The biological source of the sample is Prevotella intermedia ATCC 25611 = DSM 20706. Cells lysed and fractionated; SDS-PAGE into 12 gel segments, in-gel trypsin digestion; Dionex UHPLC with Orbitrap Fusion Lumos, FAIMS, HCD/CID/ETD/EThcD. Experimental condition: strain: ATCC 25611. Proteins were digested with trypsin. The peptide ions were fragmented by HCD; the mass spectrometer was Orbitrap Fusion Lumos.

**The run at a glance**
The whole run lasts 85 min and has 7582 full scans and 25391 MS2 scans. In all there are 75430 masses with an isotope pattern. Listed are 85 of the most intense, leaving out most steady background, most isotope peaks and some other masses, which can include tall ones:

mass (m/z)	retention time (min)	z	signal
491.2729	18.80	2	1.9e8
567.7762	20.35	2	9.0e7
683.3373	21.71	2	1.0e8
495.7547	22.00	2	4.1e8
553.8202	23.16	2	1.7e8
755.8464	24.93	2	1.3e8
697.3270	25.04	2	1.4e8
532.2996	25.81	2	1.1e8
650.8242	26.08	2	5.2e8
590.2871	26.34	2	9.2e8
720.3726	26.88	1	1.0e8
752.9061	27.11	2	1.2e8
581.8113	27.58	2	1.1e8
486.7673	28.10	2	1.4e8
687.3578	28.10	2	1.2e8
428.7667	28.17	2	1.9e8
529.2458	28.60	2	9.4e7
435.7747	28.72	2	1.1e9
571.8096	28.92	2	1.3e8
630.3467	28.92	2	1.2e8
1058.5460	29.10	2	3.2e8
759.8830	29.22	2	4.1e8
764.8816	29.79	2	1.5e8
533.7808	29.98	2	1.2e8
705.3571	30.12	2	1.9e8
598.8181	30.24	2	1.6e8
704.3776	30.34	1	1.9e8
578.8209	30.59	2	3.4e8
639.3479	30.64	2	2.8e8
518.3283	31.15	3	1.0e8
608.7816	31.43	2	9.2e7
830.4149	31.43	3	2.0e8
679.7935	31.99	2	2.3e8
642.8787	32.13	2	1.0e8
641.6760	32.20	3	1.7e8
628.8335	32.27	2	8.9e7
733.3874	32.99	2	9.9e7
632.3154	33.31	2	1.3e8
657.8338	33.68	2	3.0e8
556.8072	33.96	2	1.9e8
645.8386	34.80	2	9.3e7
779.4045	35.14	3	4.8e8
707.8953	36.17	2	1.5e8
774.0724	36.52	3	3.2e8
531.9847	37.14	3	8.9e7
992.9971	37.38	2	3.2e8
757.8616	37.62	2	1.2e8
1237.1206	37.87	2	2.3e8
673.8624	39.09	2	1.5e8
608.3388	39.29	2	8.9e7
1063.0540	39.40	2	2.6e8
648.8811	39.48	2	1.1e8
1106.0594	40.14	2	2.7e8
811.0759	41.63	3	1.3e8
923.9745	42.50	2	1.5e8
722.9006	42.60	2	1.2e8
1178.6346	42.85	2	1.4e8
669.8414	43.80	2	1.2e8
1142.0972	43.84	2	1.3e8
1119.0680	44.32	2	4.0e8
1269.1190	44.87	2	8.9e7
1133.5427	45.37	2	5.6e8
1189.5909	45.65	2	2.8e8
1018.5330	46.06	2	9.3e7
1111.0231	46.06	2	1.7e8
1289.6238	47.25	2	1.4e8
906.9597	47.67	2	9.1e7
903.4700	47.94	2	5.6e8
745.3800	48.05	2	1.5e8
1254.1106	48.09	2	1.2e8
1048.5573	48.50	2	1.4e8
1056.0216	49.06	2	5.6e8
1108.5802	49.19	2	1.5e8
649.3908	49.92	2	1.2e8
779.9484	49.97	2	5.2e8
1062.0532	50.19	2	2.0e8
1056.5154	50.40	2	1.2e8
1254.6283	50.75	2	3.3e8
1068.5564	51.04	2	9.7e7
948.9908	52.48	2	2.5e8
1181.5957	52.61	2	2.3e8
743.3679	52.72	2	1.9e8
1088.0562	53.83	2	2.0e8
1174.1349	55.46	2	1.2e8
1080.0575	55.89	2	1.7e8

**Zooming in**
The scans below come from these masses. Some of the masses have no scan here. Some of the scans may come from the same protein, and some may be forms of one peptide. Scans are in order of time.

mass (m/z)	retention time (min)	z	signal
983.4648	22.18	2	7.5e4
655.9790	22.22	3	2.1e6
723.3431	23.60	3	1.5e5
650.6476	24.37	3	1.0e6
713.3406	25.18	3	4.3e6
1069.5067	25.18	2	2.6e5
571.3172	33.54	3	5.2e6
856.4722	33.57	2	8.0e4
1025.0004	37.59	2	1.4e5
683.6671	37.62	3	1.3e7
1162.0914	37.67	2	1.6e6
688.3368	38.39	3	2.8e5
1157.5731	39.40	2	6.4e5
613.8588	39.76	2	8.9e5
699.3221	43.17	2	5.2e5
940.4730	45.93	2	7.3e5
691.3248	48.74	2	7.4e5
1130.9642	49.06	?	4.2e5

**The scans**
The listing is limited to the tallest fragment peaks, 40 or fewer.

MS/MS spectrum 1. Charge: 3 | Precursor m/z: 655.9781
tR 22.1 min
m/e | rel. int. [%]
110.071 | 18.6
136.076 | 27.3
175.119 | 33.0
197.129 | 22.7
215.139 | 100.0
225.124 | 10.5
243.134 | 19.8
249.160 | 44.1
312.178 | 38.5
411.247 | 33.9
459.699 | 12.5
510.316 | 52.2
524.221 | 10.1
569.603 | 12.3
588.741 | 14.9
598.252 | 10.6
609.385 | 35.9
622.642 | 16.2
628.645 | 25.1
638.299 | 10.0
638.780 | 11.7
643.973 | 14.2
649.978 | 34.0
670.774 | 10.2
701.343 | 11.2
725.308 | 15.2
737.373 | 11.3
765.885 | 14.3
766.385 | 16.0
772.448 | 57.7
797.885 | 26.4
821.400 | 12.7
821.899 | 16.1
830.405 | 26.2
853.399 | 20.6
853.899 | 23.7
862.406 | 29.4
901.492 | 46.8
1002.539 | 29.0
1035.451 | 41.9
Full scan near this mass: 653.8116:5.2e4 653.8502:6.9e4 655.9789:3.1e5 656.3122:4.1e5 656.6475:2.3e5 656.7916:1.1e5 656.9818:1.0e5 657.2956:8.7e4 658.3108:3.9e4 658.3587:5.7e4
Proposed sequence: EIEGHNM[Oxidation]HTEYVVVHR, highly likely, 95%
Explained peaks:
175.119 y(1) +R
312.178 y(2) +H
411.247 y(3) +V
510.316 y(4) +V
609.385 y(5) +V
772.448 y(6) +Y
901.492 y(7) +E
1002.539 y(8) +T
797.885 y(13)^2
862.406 y(14)^2 +E
243.134 b(2) +EI
765.885 y(13)-CH4SO^2
830.405 y(14)-CH4SO^2
853.399 y(14)-H2O^2
853.899 y(14)-NH3^2
225.124 b(2)-H2O
524.221 b(9)-H2O^2
588.741 b(10)-H2O^2
215.139 a(2)
649.978 precursor-H2O^3
110.071 imm(H)
136.076 imm(Y)
766.385 y(13)-CH4SO^2 M+1

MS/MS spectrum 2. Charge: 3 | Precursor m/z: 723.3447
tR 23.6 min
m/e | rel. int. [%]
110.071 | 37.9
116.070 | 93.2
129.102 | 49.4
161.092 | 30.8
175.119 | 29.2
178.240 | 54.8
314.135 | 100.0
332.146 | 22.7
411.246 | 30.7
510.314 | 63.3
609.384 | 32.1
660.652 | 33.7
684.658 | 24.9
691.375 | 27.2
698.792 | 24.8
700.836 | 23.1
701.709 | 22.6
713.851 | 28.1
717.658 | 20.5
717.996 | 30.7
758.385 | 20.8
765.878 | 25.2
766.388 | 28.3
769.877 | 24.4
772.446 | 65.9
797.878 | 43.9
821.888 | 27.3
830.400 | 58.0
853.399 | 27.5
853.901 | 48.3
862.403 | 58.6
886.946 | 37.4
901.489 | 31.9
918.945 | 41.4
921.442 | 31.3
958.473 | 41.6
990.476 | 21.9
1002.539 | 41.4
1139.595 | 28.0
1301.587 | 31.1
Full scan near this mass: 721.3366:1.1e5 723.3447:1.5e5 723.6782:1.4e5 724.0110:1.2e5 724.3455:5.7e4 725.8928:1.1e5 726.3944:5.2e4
Relative to scan 1, this peptide measures about 202.10 Da heavier. The peaks in common include scan 1's y(3), y(4), y(5), y(6), y(7), y(8), y(13)^2 and y(14)^2.
Proposed sequence: STE[Methyl]IEGHNM[Oxidation]HTEYVVVHR, highly likely, 90%
Explained peaks:
175.119 y(1) +R
411.246 y(3) +VH
510.314 y(4) +V
609.384 y(5) +V
772.446 y(6) +Y
901.489 y(7) +E
1002.539 y(8) +T
1139.595 y(9) +H
700.836 y(11)^2 +NM[Oxidation]
797.878 y(13)^2 +GH
862.403 y(14)^2 +E
918.945 y(15)^2 +I
990.476 y(16)^2 +E[Methyl]
660.652 y(16)^3
332.146 b(3) +STE[Methyl]
698.792 b(12)^2
765.878 y(13)-CH4SO^2
830.400 y(14)-CH4SO^2
853.399 y(14)-H2O^2
886.946 y(15)-CH4SO^2
958.473 y(16)-CH4SO^2
314.135 b(3)-H2O
161.092 a(2)
110.071 imm(H)
853.901 y(14)-H2O^2 M+1

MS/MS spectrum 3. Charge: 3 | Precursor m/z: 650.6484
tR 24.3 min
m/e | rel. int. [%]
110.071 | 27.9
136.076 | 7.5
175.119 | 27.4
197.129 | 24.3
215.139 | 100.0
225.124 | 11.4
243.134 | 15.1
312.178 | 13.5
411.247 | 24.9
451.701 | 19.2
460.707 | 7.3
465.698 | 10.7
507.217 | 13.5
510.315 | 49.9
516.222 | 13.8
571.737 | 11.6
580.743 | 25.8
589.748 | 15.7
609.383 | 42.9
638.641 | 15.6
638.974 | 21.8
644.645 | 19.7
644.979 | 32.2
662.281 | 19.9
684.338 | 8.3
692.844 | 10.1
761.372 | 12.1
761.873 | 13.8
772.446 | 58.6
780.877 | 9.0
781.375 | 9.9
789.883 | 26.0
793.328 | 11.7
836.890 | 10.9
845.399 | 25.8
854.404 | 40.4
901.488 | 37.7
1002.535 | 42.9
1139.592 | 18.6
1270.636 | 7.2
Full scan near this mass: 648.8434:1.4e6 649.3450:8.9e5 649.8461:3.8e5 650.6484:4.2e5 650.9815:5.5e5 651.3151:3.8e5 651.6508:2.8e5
Against scan 1, this peptide measures about 15.99 Da lighter. Recurring here: scan 1's y(1), y(2), y(3), y(4), y(5), y(6), y(7) and y(8). Shifted by that mass, divided by the ion's charge: scan 1's y(13)^2 to 789.883, y(14)^2 to 854.404.
Proposed sequence: EIEGHNMHTEYVVVHR, almost certain, 99%
Explained peaks:
175.119 y(1) +R
312.178 y(2) +H
411.247 y(3) +V
510.315 y(4) +V
609.383 y(5) +V
772.446 y(6) +Y
901.488 y(7) +E
1002.535 y(8) +T
1139.592 y(9) +H
1270.636 y(10) +M
692.844 y(11)^2 +N
761.372 y(12)^2 +H
789.883 y(13)^2 +G
854.404 y(14)^2 +E
243.134 b(2) +EI
589.748 b(10)^2
780.877 y(13)-H2O^2
781.375 y(13)-NH3^2
845.399 y(14)-H2O^2
225.124 b(2)-H2O
793.328 b(7)-H2O
465.698 b(8)-H2O^2
516.222 b(9)-H2O^2
580.743 b(10)-H2O^2
215.139 a(2)
644.645 precursor-H2O^3
110.071 imm(H)
136.076 imm(Y)
644.979 precursor-H2O^3 M+1
761.873 y(12)^2 M+1

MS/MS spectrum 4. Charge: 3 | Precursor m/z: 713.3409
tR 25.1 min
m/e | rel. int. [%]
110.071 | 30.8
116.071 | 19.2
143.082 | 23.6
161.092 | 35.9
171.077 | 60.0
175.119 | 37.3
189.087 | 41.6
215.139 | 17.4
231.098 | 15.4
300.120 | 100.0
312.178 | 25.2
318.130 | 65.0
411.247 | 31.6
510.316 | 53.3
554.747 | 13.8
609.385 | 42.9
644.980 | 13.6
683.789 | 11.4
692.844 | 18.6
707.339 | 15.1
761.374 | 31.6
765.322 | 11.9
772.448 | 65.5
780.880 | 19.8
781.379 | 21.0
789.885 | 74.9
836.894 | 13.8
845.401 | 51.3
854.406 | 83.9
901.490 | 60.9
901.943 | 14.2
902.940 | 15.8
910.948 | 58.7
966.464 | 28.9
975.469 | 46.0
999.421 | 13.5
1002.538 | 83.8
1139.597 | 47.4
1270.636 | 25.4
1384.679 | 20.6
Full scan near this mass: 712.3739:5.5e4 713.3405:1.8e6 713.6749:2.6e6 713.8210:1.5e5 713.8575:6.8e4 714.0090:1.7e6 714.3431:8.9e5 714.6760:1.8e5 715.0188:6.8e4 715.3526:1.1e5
Compared with scan 3, this peptide measures about 188.08 Da heavier. Shared peaks include that scan's y(7), y(8), y(9), y(10), y(11)^2, y(12)^2, y(13)^2 and y(14)^2. Shifted by that mass, divided by the ion's charge: scan 3's b(10)^2 to 683.789 (b(12)^2 here).
Proposed sequence: STEIEGHNMHTEYVVVHR, almost certain, 99%
Explained peaks:
175.119 y(1) +R
312.178 y(2) +H
411.247 y(3) +V
510.316 y(4) +V
609.385 y(5) +V
772.448 y(6) +Y
901.490 y(7) +E
1002.538 y(8) +T
1139.597 y(9) +H
1270.636 y(10) +M
1384.679 y(11) +N
692.844 y(11)^2
761.374 y(12)^2 +H
789.885 y(13)^2 +G
854.406 y(14)^2 +E
910.948 y(15)^2 +I
975.469 y(16)^2 +E
189.087 b(2) +ST
318.130 b(3) +E
999.421 b(9)
683.789 b(12)^2 +HTE
765.322 b(13)^2 +Y
780.880 y(13)-H2O^2
845.401 y(14)-H2O^2
901.943 y(15)-H2O^2
966.464 y(16)-H2O^2
171.077 b(2)-H2O
300.120 b(3)-H2O
161.092 a(2)
707.339 precursor-H2O^3
231.098 int(TE)
110.071 imm(H)
781.379 y(13)-H2O^2 M+1

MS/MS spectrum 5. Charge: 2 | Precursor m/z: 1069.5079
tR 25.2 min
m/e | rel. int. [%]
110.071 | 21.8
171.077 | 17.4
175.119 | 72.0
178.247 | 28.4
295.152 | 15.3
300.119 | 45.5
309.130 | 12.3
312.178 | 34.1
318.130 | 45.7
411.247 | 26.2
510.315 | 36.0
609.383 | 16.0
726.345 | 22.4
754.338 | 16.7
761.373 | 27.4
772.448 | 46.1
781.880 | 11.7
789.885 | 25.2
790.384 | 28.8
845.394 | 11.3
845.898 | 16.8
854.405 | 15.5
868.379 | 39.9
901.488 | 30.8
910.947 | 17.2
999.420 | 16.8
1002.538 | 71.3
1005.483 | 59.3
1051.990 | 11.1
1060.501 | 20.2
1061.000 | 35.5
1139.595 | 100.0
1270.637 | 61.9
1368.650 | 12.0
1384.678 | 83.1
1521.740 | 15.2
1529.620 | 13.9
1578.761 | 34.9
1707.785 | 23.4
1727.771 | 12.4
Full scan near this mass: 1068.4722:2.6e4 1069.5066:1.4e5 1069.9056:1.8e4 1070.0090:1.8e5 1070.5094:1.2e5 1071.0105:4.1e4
Same neutral mass as scan 4, at another charge and at about the same time. Shared peaks include that scan's y(8), y(9), y(10), y(11), y(12)^2, y(13)^2, y(14)^2 and y(15)^2.
Proposed sequence: STEIEGHNMHTEYVVVHR, almost certain, 99%
Explained peaks:
175.119 y(1) +R
312.178 y(2) +H
411.247 y(3) +V
510.315 y(4) +V
609.383 y(5) +V
772.448 y(6) +Y
901.488 y(7) +E
1002.538 y(8) +T
1139.595 y(9) +H
1270.637 y(10) +M
1384.678 y(11) +N
1521.740 y(12) +H
761.373 y(12)^2
1578.761 y(13) +G
789.885 y(13)^2
854.405 y(14)^2 +E
910.947 y(15)^2 +I
318.130 b(3) +STE
754.338 b(7)
868.379 b(8) +N
999.420 b(9) +M
1529.620 b(13)
1727.771 b(15) +VV
295.152 y(2)-NH3
845.394 y(14)-H2O^2
845.898 y(14)-NH3^2
171.077 b(2)-H2O
300.119 b(3)-H2O
726.345 a(7)
1060.501 precursor-H2O^2
1061.000 precursor-NH3^2
309.130 int(GHN)
110.071 imm(H)
790.384 y(13)^2 M+1

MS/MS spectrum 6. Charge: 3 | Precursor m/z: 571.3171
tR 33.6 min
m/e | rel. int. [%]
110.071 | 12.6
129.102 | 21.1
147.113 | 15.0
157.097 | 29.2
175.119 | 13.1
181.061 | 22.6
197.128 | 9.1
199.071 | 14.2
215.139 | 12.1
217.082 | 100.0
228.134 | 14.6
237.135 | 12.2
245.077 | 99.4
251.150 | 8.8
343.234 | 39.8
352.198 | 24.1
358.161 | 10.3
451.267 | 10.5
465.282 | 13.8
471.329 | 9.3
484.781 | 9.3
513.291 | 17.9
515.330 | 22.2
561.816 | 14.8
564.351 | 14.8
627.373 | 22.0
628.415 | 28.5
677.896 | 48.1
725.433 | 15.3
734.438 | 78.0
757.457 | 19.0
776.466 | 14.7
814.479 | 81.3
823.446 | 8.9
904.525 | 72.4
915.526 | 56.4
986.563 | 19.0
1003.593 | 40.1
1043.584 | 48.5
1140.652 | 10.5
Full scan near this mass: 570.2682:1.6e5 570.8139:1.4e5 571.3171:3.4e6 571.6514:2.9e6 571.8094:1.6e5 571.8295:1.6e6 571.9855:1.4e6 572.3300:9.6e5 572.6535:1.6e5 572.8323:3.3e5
Proposed sequence: DELTLHVGAGTFKPVK, almost certain, 99%
Explained peaks:
147.113 y(1) +K
343.234 y(3) +PV
471.329 y(4) +K
776.466 y(7) +GTF
904.525 y(9) +GA
1003.593 y(10) +V
1140.652 y(11) +H
627.373 y(12)^2 +L
677.896 y(13)^2 +T
734.438 y(14)^2 +L
245.077 b(2) +DE
358.161 b(3) +L
129.102 y(1)-H2O
986.563 y(10)-NH3
725.433 y(14)-H2O^2
217.082 a(2)
197.128 int(PV)
215.139 int(LT)
237.135 int(HV)
251.150 int(LH)
352.198 int(TLH)
451.267 int(TLHV)
465.282 int(LTLH)
110.071 imm(H)
Likely interfering peptide: VGATGEINIIR, 2+, precursor 571.83. Ions: b(2) 157.097, y(1) 175.119, b(3) 228.134, y(4) 515.330, y(5) 628.415, y(6) 757.457, y(7) 814.479, y(8) 915.526, y(10) 1043.584

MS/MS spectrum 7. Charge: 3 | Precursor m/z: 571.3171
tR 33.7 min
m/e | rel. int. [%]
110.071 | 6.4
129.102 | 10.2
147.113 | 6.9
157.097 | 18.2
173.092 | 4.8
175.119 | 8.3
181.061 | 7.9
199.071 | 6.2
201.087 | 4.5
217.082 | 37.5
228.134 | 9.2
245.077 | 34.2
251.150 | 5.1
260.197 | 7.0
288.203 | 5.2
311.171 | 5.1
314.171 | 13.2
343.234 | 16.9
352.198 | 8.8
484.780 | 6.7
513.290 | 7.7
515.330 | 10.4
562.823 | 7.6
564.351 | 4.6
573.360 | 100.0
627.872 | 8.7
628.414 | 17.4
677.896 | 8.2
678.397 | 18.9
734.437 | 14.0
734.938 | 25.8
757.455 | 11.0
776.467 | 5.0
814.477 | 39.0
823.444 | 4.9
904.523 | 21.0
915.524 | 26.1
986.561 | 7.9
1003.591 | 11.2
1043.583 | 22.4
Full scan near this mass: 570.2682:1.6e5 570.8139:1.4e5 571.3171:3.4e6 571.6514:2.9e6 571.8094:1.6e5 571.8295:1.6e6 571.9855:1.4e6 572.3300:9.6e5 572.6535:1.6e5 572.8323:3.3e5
The same precursor as scan 6 and at about the same time. Shared peaks include scan 6's b(2), y(1), y(3), y(7), y(9), y(10), y(13)^2 and y(14)^2.
Proposed sequence: DELTLHVGAGTFKPVK, highly likely, 90%
Explained peaks:
147.113 y(1) +K
343.234 y(3) +PV
776.467 y(7)
904.523 y(9) +GA
1003.591 y(10) +V
677.896 y(13)^2 +TLH
734.437 y(14)^2 +L
245.077 b(2) +DE
129.102 y(1)-H2O
986.561 y(10)-NH3
217.082 a(2)
352.198 int(TLH)
110.071 imm(H)
Likely interfering peptide: VGATGEINIIR, 2+, precursor 571.83. Ions: b(2) 157.097, y(1) 175.119, b(3) 228.134, y(2) 288.203, y(4) 515.330, y(5) 628.414, y(6) 757.455, y(7) 814.477, y(8) 915.524, y(10) 1043.583

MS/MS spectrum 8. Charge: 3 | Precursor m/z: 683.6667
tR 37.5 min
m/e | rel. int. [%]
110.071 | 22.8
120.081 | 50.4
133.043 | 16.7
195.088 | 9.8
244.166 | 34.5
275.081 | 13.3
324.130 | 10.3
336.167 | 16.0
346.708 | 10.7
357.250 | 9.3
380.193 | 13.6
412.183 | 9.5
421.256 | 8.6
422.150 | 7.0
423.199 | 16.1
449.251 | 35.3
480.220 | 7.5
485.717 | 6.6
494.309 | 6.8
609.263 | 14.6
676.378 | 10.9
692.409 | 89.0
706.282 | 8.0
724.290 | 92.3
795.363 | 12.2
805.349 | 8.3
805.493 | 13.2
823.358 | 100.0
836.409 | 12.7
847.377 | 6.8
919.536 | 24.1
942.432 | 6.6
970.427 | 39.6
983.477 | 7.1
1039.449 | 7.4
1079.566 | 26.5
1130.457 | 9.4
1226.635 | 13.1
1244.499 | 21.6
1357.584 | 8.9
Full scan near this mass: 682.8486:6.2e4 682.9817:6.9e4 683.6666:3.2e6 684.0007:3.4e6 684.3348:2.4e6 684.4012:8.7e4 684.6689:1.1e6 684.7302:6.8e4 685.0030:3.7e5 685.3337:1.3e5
Proposed sequence: HGEVGEDVFC[Carbamidomethyl]NLPTHLPK, almost certain, 99%
Explained peaks:
244.166 y(2) +PK
357.250 y(3) +L
494.309 y(4) +H
692.409 y(6) +PT
346.708 y(6)^2
805.493 y(7) +L
919.536 y(8) +N
1079.566 y(9) +C[Carbamidomethyl]
1226.635 y(10) +F
195.088 b(2) +HG
324.130 b(3) +E
423.199 b(4) +V
480.220 b(5) +G
609.263 b(6) +E
724.290 b(7) +D
823.358 b(8) +V
412.183 b(8)^2
970.427 b(9) +F
485.717 b(9)^2
1130.457 b(10) +C[Carbamidomethyl]
1244.499 b(11) +N
1357.584 b(12) +L
706.282 b(7)-H2O
805.349 b(8)-H2O
795.363 a(8)
942.432 a(9)
275.081 int(C[Carbamidomethyl]N)
336.167 int(PTH)
422.150 int(FC[Carbamidomethyl]N)
449.251 int(LPTH)
110.071 imm(H)
120.081 imm(F)
133.043 imm(C(cam))

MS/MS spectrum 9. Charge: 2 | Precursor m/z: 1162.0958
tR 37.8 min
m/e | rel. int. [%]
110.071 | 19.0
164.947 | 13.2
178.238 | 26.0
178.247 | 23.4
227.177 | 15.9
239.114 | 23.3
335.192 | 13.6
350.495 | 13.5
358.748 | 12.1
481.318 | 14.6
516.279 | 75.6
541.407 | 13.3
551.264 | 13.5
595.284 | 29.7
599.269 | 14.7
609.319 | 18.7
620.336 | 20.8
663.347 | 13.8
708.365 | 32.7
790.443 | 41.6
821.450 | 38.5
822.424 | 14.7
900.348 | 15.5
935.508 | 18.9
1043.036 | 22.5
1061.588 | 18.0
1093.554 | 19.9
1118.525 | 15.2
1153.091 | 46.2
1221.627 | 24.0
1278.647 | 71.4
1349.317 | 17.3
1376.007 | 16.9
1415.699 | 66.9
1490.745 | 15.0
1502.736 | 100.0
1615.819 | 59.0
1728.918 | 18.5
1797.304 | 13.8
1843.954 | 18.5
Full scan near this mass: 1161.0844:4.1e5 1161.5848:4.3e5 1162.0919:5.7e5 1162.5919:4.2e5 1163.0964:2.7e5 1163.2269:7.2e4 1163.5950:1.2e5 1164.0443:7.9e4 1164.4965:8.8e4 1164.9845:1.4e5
Proposed sequence: HTLENLLSHGC[Carbamidomethyl]SAIAVGTTSVR, almost certain, 99%
Explained peaks:
620.336 y(6)
790.443 y(8) +AV
1061.588 y(11) +SAI
1221.627 y(12) +C[Carbamidomethyl]
1278.647 y(13) +G
1415.699 y(14) +H
1502.736 y(15) +S
1615.819 y(16) +L
1728.918 y(17) +L
1043.036 y(20)^2 +LEN
1093.554 y(21)^2 +T
239.114 b(2) +HT
595.284 b(5) +LEN
708.365 b(6) +L
821.450 b(7) +L
1153.091 precursor-H2O^2
227.177 int(LL)
110.071 imm(H)

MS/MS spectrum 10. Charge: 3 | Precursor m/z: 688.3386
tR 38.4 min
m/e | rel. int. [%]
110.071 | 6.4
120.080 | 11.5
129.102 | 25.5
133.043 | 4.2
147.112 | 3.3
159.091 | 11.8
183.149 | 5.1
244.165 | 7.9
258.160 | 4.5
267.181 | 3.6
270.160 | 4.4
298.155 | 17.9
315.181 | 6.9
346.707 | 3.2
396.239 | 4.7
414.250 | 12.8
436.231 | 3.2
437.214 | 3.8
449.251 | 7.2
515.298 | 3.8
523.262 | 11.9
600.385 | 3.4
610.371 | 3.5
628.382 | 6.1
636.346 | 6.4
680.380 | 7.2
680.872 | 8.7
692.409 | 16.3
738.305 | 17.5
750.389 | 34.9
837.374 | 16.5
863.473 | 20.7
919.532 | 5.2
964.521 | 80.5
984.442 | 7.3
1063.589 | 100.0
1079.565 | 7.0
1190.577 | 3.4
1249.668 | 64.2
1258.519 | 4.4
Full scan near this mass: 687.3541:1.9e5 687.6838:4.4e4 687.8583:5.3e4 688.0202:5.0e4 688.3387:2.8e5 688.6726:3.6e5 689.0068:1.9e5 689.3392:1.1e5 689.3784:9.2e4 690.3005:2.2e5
Compared with scan 8, this peptide measures about 14.02 Da heavier. Shared peaks include that scan's y(2), y(6), y(6)^2, y(8) and y(9). Shifted by that mass: scan 8's b(4) to 437.214, b(7) to 738.305, b(8) to 837.374, b(9) to 984.442, b(11) to 1258.519.
Proposed sequence: HGE[Methyl]VGEDVFC[Carbamidomethyl]NLPTHLPK, more likely than not, 75%; HGEVGE[Methyl]DVFC[Carbamidomethyl]NLPTHLPK, less likely, 5%; other, less likely, 20%
The doubt is over which residue is modified.
Explained peaks for the leading candidate:
147.112 y(1) +K
244.165 y(2) +P
692.409 y(6)
346.707 y(6)^2
919.532 y(8) +NL
1079.565 y(9) +C[Carbamidomethyl]
437.214 b(4)
738.305 b(7) +GED
837.374 b(8) +V
984.442 b(9) +F
1258.519 b(11) +C[Carbamidomethyl]N
129.102 y(1)-H2O
110.071 imm(H)
120.080 imm(F)
133.043 imm(C(cam))

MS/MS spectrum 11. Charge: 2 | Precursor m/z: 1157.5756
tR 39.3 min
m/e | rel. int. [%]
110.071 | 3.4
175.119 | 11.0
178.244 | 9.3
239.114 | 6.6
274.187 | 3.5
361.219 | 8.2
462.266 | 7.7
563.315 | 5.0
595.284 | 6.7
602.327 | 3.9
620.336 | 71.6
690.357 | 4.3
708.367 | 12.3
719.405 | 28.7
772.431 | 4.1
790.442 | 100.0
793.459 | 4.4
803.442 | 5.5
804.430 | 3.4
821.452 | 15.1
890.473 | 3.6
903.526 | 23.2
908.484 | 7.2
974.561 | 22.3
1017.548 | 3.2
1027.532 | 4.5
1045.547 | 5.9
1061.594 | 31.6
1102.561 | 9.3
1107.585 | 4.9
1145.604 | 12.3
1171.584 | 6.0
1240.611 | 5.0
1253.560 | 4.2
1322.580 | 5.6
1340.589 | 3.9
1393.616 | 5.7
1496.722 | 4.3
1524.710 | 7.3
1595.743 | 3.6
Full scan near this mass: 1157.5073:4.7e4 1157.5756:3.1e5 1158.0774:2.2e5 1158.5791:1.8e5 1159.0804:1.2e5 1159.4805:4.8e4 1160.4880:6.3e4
Relative to scan 9, the neutral mass is about 9.04 Da lighter. Shared peaks include that scan's b(2), b(5), b(6), b(7), y(6), y(8) and y(11).
Proposed sequence: HTLENLLSHGC[Trioxidation]SAIAVGTTSVR, highly likely, 90%
Explained peaks:
175.119 y(1) +R
274.187 y(2) +V
361.219 y(3) +S
462.266 y(4) +T
563.315 y(5) +T
620.336 y(6) +G
719.405 y(7) +V
790.442 y(8) +A
903.526 y(9) +I
974.561 y(10) +A
1061.594 y(11) +S
239.114 b(2) +HT
595.284 b(5) +LEN
708.367 b(6) +L
821.452 b(7) +L
908.484 b(8) +S
1045.547 b(9) +H
1102.561 b(10) +G
1253.560 b(11) +C[Trioxidation]
1340.589 b(12) +S
1524.710 b(14) +AI
1595.743 b(15) +A
602.327 y(6)-H2O
772.431 y(8)-H2O
690.357 b(6)-H2O
803.442 b(7)-H2O
804.430 b(7)-NH3
890.473 b(8)-H2O
1027.532 b(9)-H2O
1322.580 b(12)-H2O
1393.616 b(13)-H2O
793.459 a(7)
1017.548 a(9)
1496.722 a(14)
110.071 imm(H)

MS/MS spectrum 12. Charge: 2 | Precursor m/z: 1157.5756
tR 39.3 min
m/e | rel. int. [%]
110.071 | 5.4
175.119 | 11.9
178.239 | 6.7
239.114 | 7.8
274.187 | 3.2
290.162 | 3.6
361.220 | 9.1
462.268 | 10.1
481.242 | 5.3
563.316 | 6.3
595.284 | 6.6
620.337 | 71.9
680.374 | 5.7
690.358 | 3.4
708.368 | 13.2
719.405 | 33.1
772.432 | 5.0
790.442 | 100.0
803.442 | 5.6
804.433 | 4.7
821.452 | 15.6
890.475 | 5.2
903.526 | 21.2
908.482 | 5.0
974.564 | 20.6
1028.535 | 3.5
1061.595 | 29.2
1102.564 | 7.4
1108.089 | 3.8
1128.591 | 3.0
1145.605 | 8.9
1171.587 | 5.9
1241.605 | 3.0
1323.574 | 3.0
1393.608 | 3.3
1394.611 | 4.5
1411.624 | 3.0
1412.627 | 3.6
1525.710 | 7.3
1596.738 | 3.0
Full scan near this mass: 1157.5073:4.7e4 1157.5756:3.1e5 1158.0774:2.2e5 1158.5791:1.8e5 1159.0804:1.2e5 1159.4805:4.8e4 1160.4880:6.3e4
Same precursor as scan 11 and at about the same time. The peaks in common include that scan's y(4), y(5), y(6), y(7), y(8), y(9), y(10) and y(11).
Proposed sequence: HTLENLLSHGC[Trioxidation]SAIAVGTTSVR, highly likely, 90%
Explained peaks:
175.119 y(1) +R
274.187 y(2) +V
361.220 y(3) +S
462.268 y(4) +T
563.316 y(5) +T
620.337 y(6) +G
719.405 y(7) +V
790.442 y(8) +A
903.526 y(9) +I
974.564 y(10) +A
1061.595 y(11) +S
239.114 b(2) +HT
481.242 b(4) +LE
595.284 b(5) +N
708.368 b(6) +L
821.452 b(7) +L
908.482 b(8) +S
1102.564 b(10) +HG
1411.624 b(13) +C[Trioxidation]SA
772.432 y(8)-H2O
690.358 b(6)-H2O
803.442 b(7)-H2O
804.433 b(7)-NH3
890.475 b(8)-H2O
1323.574 b(12)-NH3
1393.608 b(13)-H2O
1394.611 b(13)-NH3
680.374 a(6)
110.071 imm(H)
1412.627 b(13) M+1

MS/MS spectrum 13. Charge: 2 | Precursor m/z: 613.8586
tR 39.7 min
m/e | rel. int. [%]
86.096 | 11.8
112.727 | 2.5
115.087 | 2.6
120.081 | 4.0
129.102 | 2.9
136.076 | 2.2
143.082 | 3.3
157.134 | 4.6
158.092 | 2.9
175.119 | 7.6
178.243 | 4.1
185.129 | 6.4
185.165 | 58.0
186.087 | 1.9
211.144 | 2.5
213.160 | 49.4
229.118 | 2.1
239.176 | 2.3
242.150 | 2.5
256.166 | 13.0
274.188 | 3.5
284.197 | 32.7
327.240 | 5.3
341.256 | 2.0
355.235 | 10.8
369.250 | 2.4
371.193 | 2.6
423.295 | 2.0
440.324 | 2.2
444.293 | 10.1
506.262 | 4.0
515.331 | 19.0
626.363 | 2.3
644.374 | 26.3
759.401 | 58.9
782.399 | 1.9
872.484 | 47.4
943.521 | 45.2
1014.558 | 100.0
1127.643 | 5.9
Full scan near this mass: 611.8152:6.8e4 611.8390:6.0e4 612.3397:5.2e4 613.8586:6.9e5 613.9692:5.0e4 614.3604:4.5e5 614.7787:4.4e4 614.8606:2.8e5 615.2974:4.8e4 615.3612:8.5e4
Proposed sequence: VLAALDEAGIVR, almost certain, 99%
Explained peaks:
175.119 y(1) +R
274.188 y(2) +V
444.293 y(4) +GI
515.331 y(5) +A
644.374 y(6) +E
759.401 y(7) +D
872.484 y(8) +L
943.521 y(9) +A
1014.558 y(10) +A
1127.643 y(11) +L
213.160 b(2) +VL
284.197 b(3) +A
355.235 b(4) +A
158.092 y(1)-NH3
626.363 y(6)-H2O
185.165 a(2)
327.240 a(4)
115.087 int(AA-CO)
143.082 int(AA)
157.134 int(LA-CO)
185.129 int(LA)
229.118 int(LD)
242.150 int(AGI)
256.166 int(LAA)
369.250 int(LAAL)
371.193 int(AALD)
86.096 imm(L/I)

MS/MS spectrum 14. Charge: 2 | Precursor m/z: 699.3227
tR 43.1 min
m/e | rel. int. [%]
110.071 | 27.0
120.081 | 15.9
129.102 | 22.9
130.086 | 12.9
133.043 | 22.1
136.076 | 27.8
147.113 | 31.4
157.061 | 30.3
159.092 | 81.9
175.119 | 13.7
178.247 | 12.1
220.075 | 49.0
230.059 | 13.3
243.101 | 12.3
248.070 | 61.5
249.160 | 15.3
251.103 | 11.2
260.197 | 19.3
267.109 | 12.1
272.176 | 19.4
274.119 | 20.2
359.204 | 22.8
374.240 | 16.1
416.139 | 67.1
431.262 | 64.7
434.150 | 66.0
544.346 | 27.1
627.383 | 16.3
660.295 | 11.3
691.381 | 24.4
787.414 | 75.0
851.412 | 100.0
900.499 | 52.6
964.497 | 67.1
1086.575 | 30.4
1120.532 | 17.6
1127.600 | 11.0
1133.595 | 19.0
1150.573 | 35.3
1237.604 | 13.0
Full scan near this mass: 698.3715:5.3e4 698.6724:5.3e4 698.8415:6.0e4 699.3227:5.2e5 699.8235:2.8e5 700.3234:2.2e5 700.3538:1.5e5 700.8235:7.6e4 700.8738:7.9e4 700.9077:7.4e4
Proposed sequence: C[Carbamidomethyl]SWLC[Carbamidomethyl]M[Oxidation]IGNLK, almost certain, 99%
Explained peaks:
147.113 y(1) +K
260.197 y(2) +L
374.240 y(3) +N
431.262 y(4) +G
544.346 y(5) +I
691.381 y(6) +M[Oxidation]
851.412 y(7) +C[Carbamidomethyl]
964.497 y(8) +L
1150.573 y(9) +W
1237.604 y(10) +S
248.070 b(2) +C[Carbamidomethyl]S
434.150 b(3) +W
129.102 y(1)-H2O
130.086 y(1)-NH3
627.383 y(6)-CH4SO
787.414 y(7)-CH4SO
900.499 y(8)-CH4SO
1086.575 y(9)-CH4SO
230.059 b(2)-H2O
416.139 b(3)-H2O
133.043 a(1)
220.075 a(2)
274.119 int(SW)
159.092 imm(W)

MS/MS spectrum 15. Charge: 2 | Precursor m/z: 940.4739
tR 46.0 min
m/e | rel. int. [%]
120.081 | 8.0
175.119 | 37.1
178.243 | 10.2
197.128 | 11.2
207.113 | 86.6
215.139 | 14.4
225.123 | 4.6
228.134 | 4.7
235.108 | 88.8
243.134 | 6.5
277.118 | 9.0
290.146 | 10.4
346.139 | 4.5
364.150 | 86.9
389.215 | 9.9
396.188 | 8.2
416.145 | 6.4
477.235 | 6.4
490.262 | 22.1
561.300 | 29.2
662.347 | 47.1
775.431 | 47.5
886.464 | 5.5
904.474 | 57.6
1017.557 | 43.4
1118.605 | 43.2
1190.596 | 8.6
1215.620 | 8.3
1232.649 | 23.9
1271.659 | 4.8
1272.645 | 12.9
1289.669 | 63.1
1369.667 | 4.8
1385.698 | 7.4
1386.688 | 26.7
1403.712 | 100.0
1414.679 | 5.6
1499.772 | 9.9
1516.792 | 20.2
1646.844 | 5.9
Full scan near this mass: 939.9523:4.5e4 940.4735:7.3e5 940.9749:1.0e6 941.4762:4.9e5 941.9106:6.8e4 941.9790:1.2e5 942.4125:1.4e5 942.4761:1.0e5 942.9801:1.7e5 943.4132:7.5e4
Proposed sequence: SFEINGNTLELTATVDR, almost certain, 99%
Explained peaks:
175.119 y(1) +R
290.146 y(2) +D
389.215 y(3) +V
490.262 y(4) +T
561.300 y(5) +A
662.347 y(6) +T
775.431 y(7) +L
904.474 y(8) +E
1017.557 y(9) +L
1118.605 y(10) +T
1232.649 y(11) +N
1289.669 y(12) +G
1403.712 y(13) +N
1516.792 y(14) +I
235.108 b(2) +SF
364.150 b(3) +E
477.235 b(4) +I
886.464 y(8)-H2O
1215.620 y(11)-NH3
1271.659 y(12)-H2O
1272.645 y(12)-NH3
1385.698 y(13)-H2O
1386.688 y(13)-NH3
1499.772 y(14)-NH3
346.139 b(3)-H2O
207.113 a(2)
197.128 int(TL-H2O)
215.139 int(TL)
225.123 int(EI-H2O)
228.134 int(IN)
243.134 int(EI)
277.118 int(FE)
120.081 imm(F)

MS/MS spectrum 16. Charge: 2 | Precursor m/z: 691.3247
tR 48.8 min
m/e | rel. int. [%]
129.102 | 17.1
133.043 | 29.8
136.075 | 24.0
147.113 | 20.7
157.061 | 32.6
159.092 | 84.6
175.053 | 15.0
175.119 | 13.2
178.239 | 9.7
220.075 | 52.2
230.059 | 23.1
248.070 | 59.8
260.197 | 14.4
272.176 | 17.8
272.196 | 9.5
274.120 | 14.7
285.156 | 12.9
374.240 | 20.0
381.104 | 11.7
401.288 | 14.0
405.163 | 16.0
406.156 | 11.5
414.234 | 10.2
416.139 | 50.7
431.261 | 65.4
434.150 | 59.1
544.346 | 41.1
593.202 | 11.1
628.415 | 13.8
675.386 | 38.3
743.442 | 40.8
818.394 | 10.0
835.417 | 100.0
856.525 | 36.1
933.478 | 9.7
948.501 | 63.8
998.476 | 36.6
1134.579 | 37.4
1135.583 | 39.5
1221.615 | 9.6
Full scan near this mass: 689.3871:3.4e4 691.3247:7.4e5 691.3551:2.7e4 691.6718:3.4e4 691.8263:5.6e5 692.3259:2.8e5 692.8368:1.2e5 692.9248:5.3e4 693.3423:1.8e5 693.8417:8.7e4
Against scan 14, the neutral mass is about 16.00 Da lighter. Shared peaks include scan 14's b(2), b(3), y(1), y(2), y(3), y(4) and y(5). Shifted by that mass: scan 14's y(6) to 675.386, y(7) to 835.417, y(8) to 948.501, y(9) to 1134.579, y(10) to 1221.615.
Proposed sequence: C[Carbamidomethyl]SWLC[Carbamidomethyl]MIGNLK, almost certain, 99%
Explained peaks:
147.113 y(1) +K
260.197 y(2) +L
374.240 y(3) +N
431.261 y(4) +G
544.346 y(5) +I
675.386 y(6) +M
835.417 y(7) +C[Carbamidomethyl]
948.501 y(8) +L
1134.579 y(9) +W
1221.615 y(10) +S
248.070 b(2) +C[Carbamidomethyl]S
434.150 b(3) +W
129.102 y(1)-H2O
414.234 y(4)-NH3
818.394 y(7)-NH3
230.059 b(2)-H2O
416.139 b(3)-H2O
133.043 a(1)
220.075 a(2)
406.156 a(3)
274.120 int(SW)
285.156 int(IGN)
405.163 int(LC[Carbamidomethyl]M)
159.092 imm(W)
1135.583 y(9) M+1

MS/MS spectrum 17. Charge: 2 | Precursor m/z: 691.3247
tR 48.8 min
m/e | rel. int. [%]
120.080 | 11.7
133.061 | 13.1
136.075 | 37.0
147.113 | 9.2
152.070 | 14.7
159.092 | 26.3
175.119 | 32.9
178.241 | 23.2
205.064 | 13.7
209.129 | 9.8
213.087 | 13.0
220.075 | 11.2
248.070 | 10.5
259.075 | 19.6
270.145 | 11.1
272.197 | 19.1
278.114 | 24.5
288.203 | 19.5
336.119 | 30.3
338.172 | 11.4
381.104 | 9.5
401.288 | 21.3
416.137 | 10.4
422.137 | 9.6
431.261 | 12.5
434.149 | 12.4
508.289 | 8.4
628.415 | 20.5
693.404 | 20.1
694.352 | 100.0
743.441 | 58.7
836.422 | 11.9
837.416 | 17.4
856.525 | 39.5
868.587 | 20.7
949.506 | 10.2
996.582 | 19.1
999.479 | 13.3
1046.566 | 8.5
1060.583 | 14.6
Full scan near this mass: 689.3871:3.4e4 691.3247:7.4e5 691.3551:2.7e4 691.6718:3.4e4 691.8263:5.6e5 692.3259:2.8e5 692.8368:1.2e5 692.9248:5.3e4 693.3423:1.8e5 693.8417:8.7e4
The same precursor as scan 16 and at about the same time. Recurring here: scan 16's b(2), b(3), y(1) and y(4).
Proposed sequence: C[Carbamidomethyl]SWLC[Carbamidomethyl]MIGNLK, highly likely, 90%
Explained peaks:
147.113 y(1) +K
431.261 y(4) +GNL
248.070 b(2) +C[Carbamidomethyl]S
434.149 b(3) +W
416.137 b(3)-H2O
220.075 a(2)
159.092 imm(W)

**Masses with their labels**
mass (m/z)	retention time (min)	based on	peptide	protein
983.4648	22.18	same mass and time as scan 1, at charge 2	EIEGHNM[Oxidation]HTEYVVVHR	S-adenosylmethionine tRNA ribosyltransferase (A0A2M8M374)
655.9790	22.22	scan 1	EIEGHNM[Oxidation]HTEYVVVHR	S-adenosylmethionine tRNA ribosyltransferase (A0A2M8M374)
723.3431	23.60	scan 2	STE[Methyl]IEGHNM[Oxidation]HTEYVVVHR	S-adenosylmethionine tRNA ribosyltransferase (A0A2M8M374)
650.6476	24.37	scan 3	EIEGHNMHTEYVVVHR	S-adenosylmethionine tRNA ribosyltransferase (A0A2M8M374)
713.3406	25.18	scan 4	STEIEGHNMHTEYVVVHR	S-adenosylmethionine tRNA ribosyltransferase (A0A2M8M374)
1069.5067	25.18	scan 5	STEIEGHNMHTEYVVVHR	S-adenosylmethionine tRNA ribosyltransferase (A0A2M8M374)
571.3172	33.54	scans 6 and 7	DELTLHVGAGTFKPVK	S-adenosylmethionine tRNA ribosyltransferase (A0A2M8M374)
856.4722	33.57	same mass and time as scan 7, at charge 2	DELTLHVGAGTFKPVK	S-adenosylmethionine tRNA ribosyltransferase (A0A2M8M374)
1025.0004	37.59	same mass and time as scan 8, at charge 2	HGEVGEDVFC[Carbamidomethyl]NLPTHLPK	S-adenosylmethionine tRNA ribosyltransferase (A0A2M8M374)
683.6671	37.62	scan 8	HGEVGEDVFC[Carbamidomethyl]NLPTHLPK	S-adenosylmethionine tRNA ribosyltransferase (A0A2M8M374)
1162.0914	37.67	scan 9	HTLENLLSHGC[Carbamidomethyl]SAIAVGTTSVR	S-adenosylmethionine tRNA ribosyltransferase (A0A2M8M374)
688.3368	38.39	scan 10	HGE[Methyl]VGEDVFC[Carbamidomethyl]NLPTHLPK (site uncertain)	S-adenosylmethionine tRNA ribosyltransferase (A0A2M8M374)
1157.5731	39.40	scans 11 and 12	HTLENLLSHGC[Trioxidation]SAIAVGTTSVR	S-adenosylmethionine tRNA ribosyltransferase (A0A2M8M374)
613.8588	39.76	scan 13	VLAALDEAGIVR	S-adenosylmethionine tRNA ribosyltransferase (A0A2M8M374)
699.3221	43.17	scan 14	C[Carbamidomethyl]SWLC[Carbamidomethyl]M[Oxidation]IGNLK	S-adenosylmethionine tRNA ribosyltransferase (A0A2M8M374)
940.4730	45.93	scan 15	SFEINGNTLELTATVDR	S-adenosylmethionine tRNA ribosyltransferase (A0A2M8M374)
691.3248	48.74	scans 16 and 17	C[Carbamidomethyl]SWLC[Carbamidomethyl]MIGNLK	S-adenosylmethionine tRNA ribosyltransferase (A0A2M8M374)
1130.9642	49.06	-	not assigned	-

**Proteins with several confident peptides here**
- Scans 1, 2, 3, 4, 5, 6, 7, 8, 9, 10, 11, 12, 13, 14, 15, 16 and 17: 8 peptides of S-adenosylmethionine tRNA ribosyltransferase (CUB97_09585, A0A2M8M374). These scans cover residues 40-57, 106-116, 126-142 and 220-287 of its 424 residues.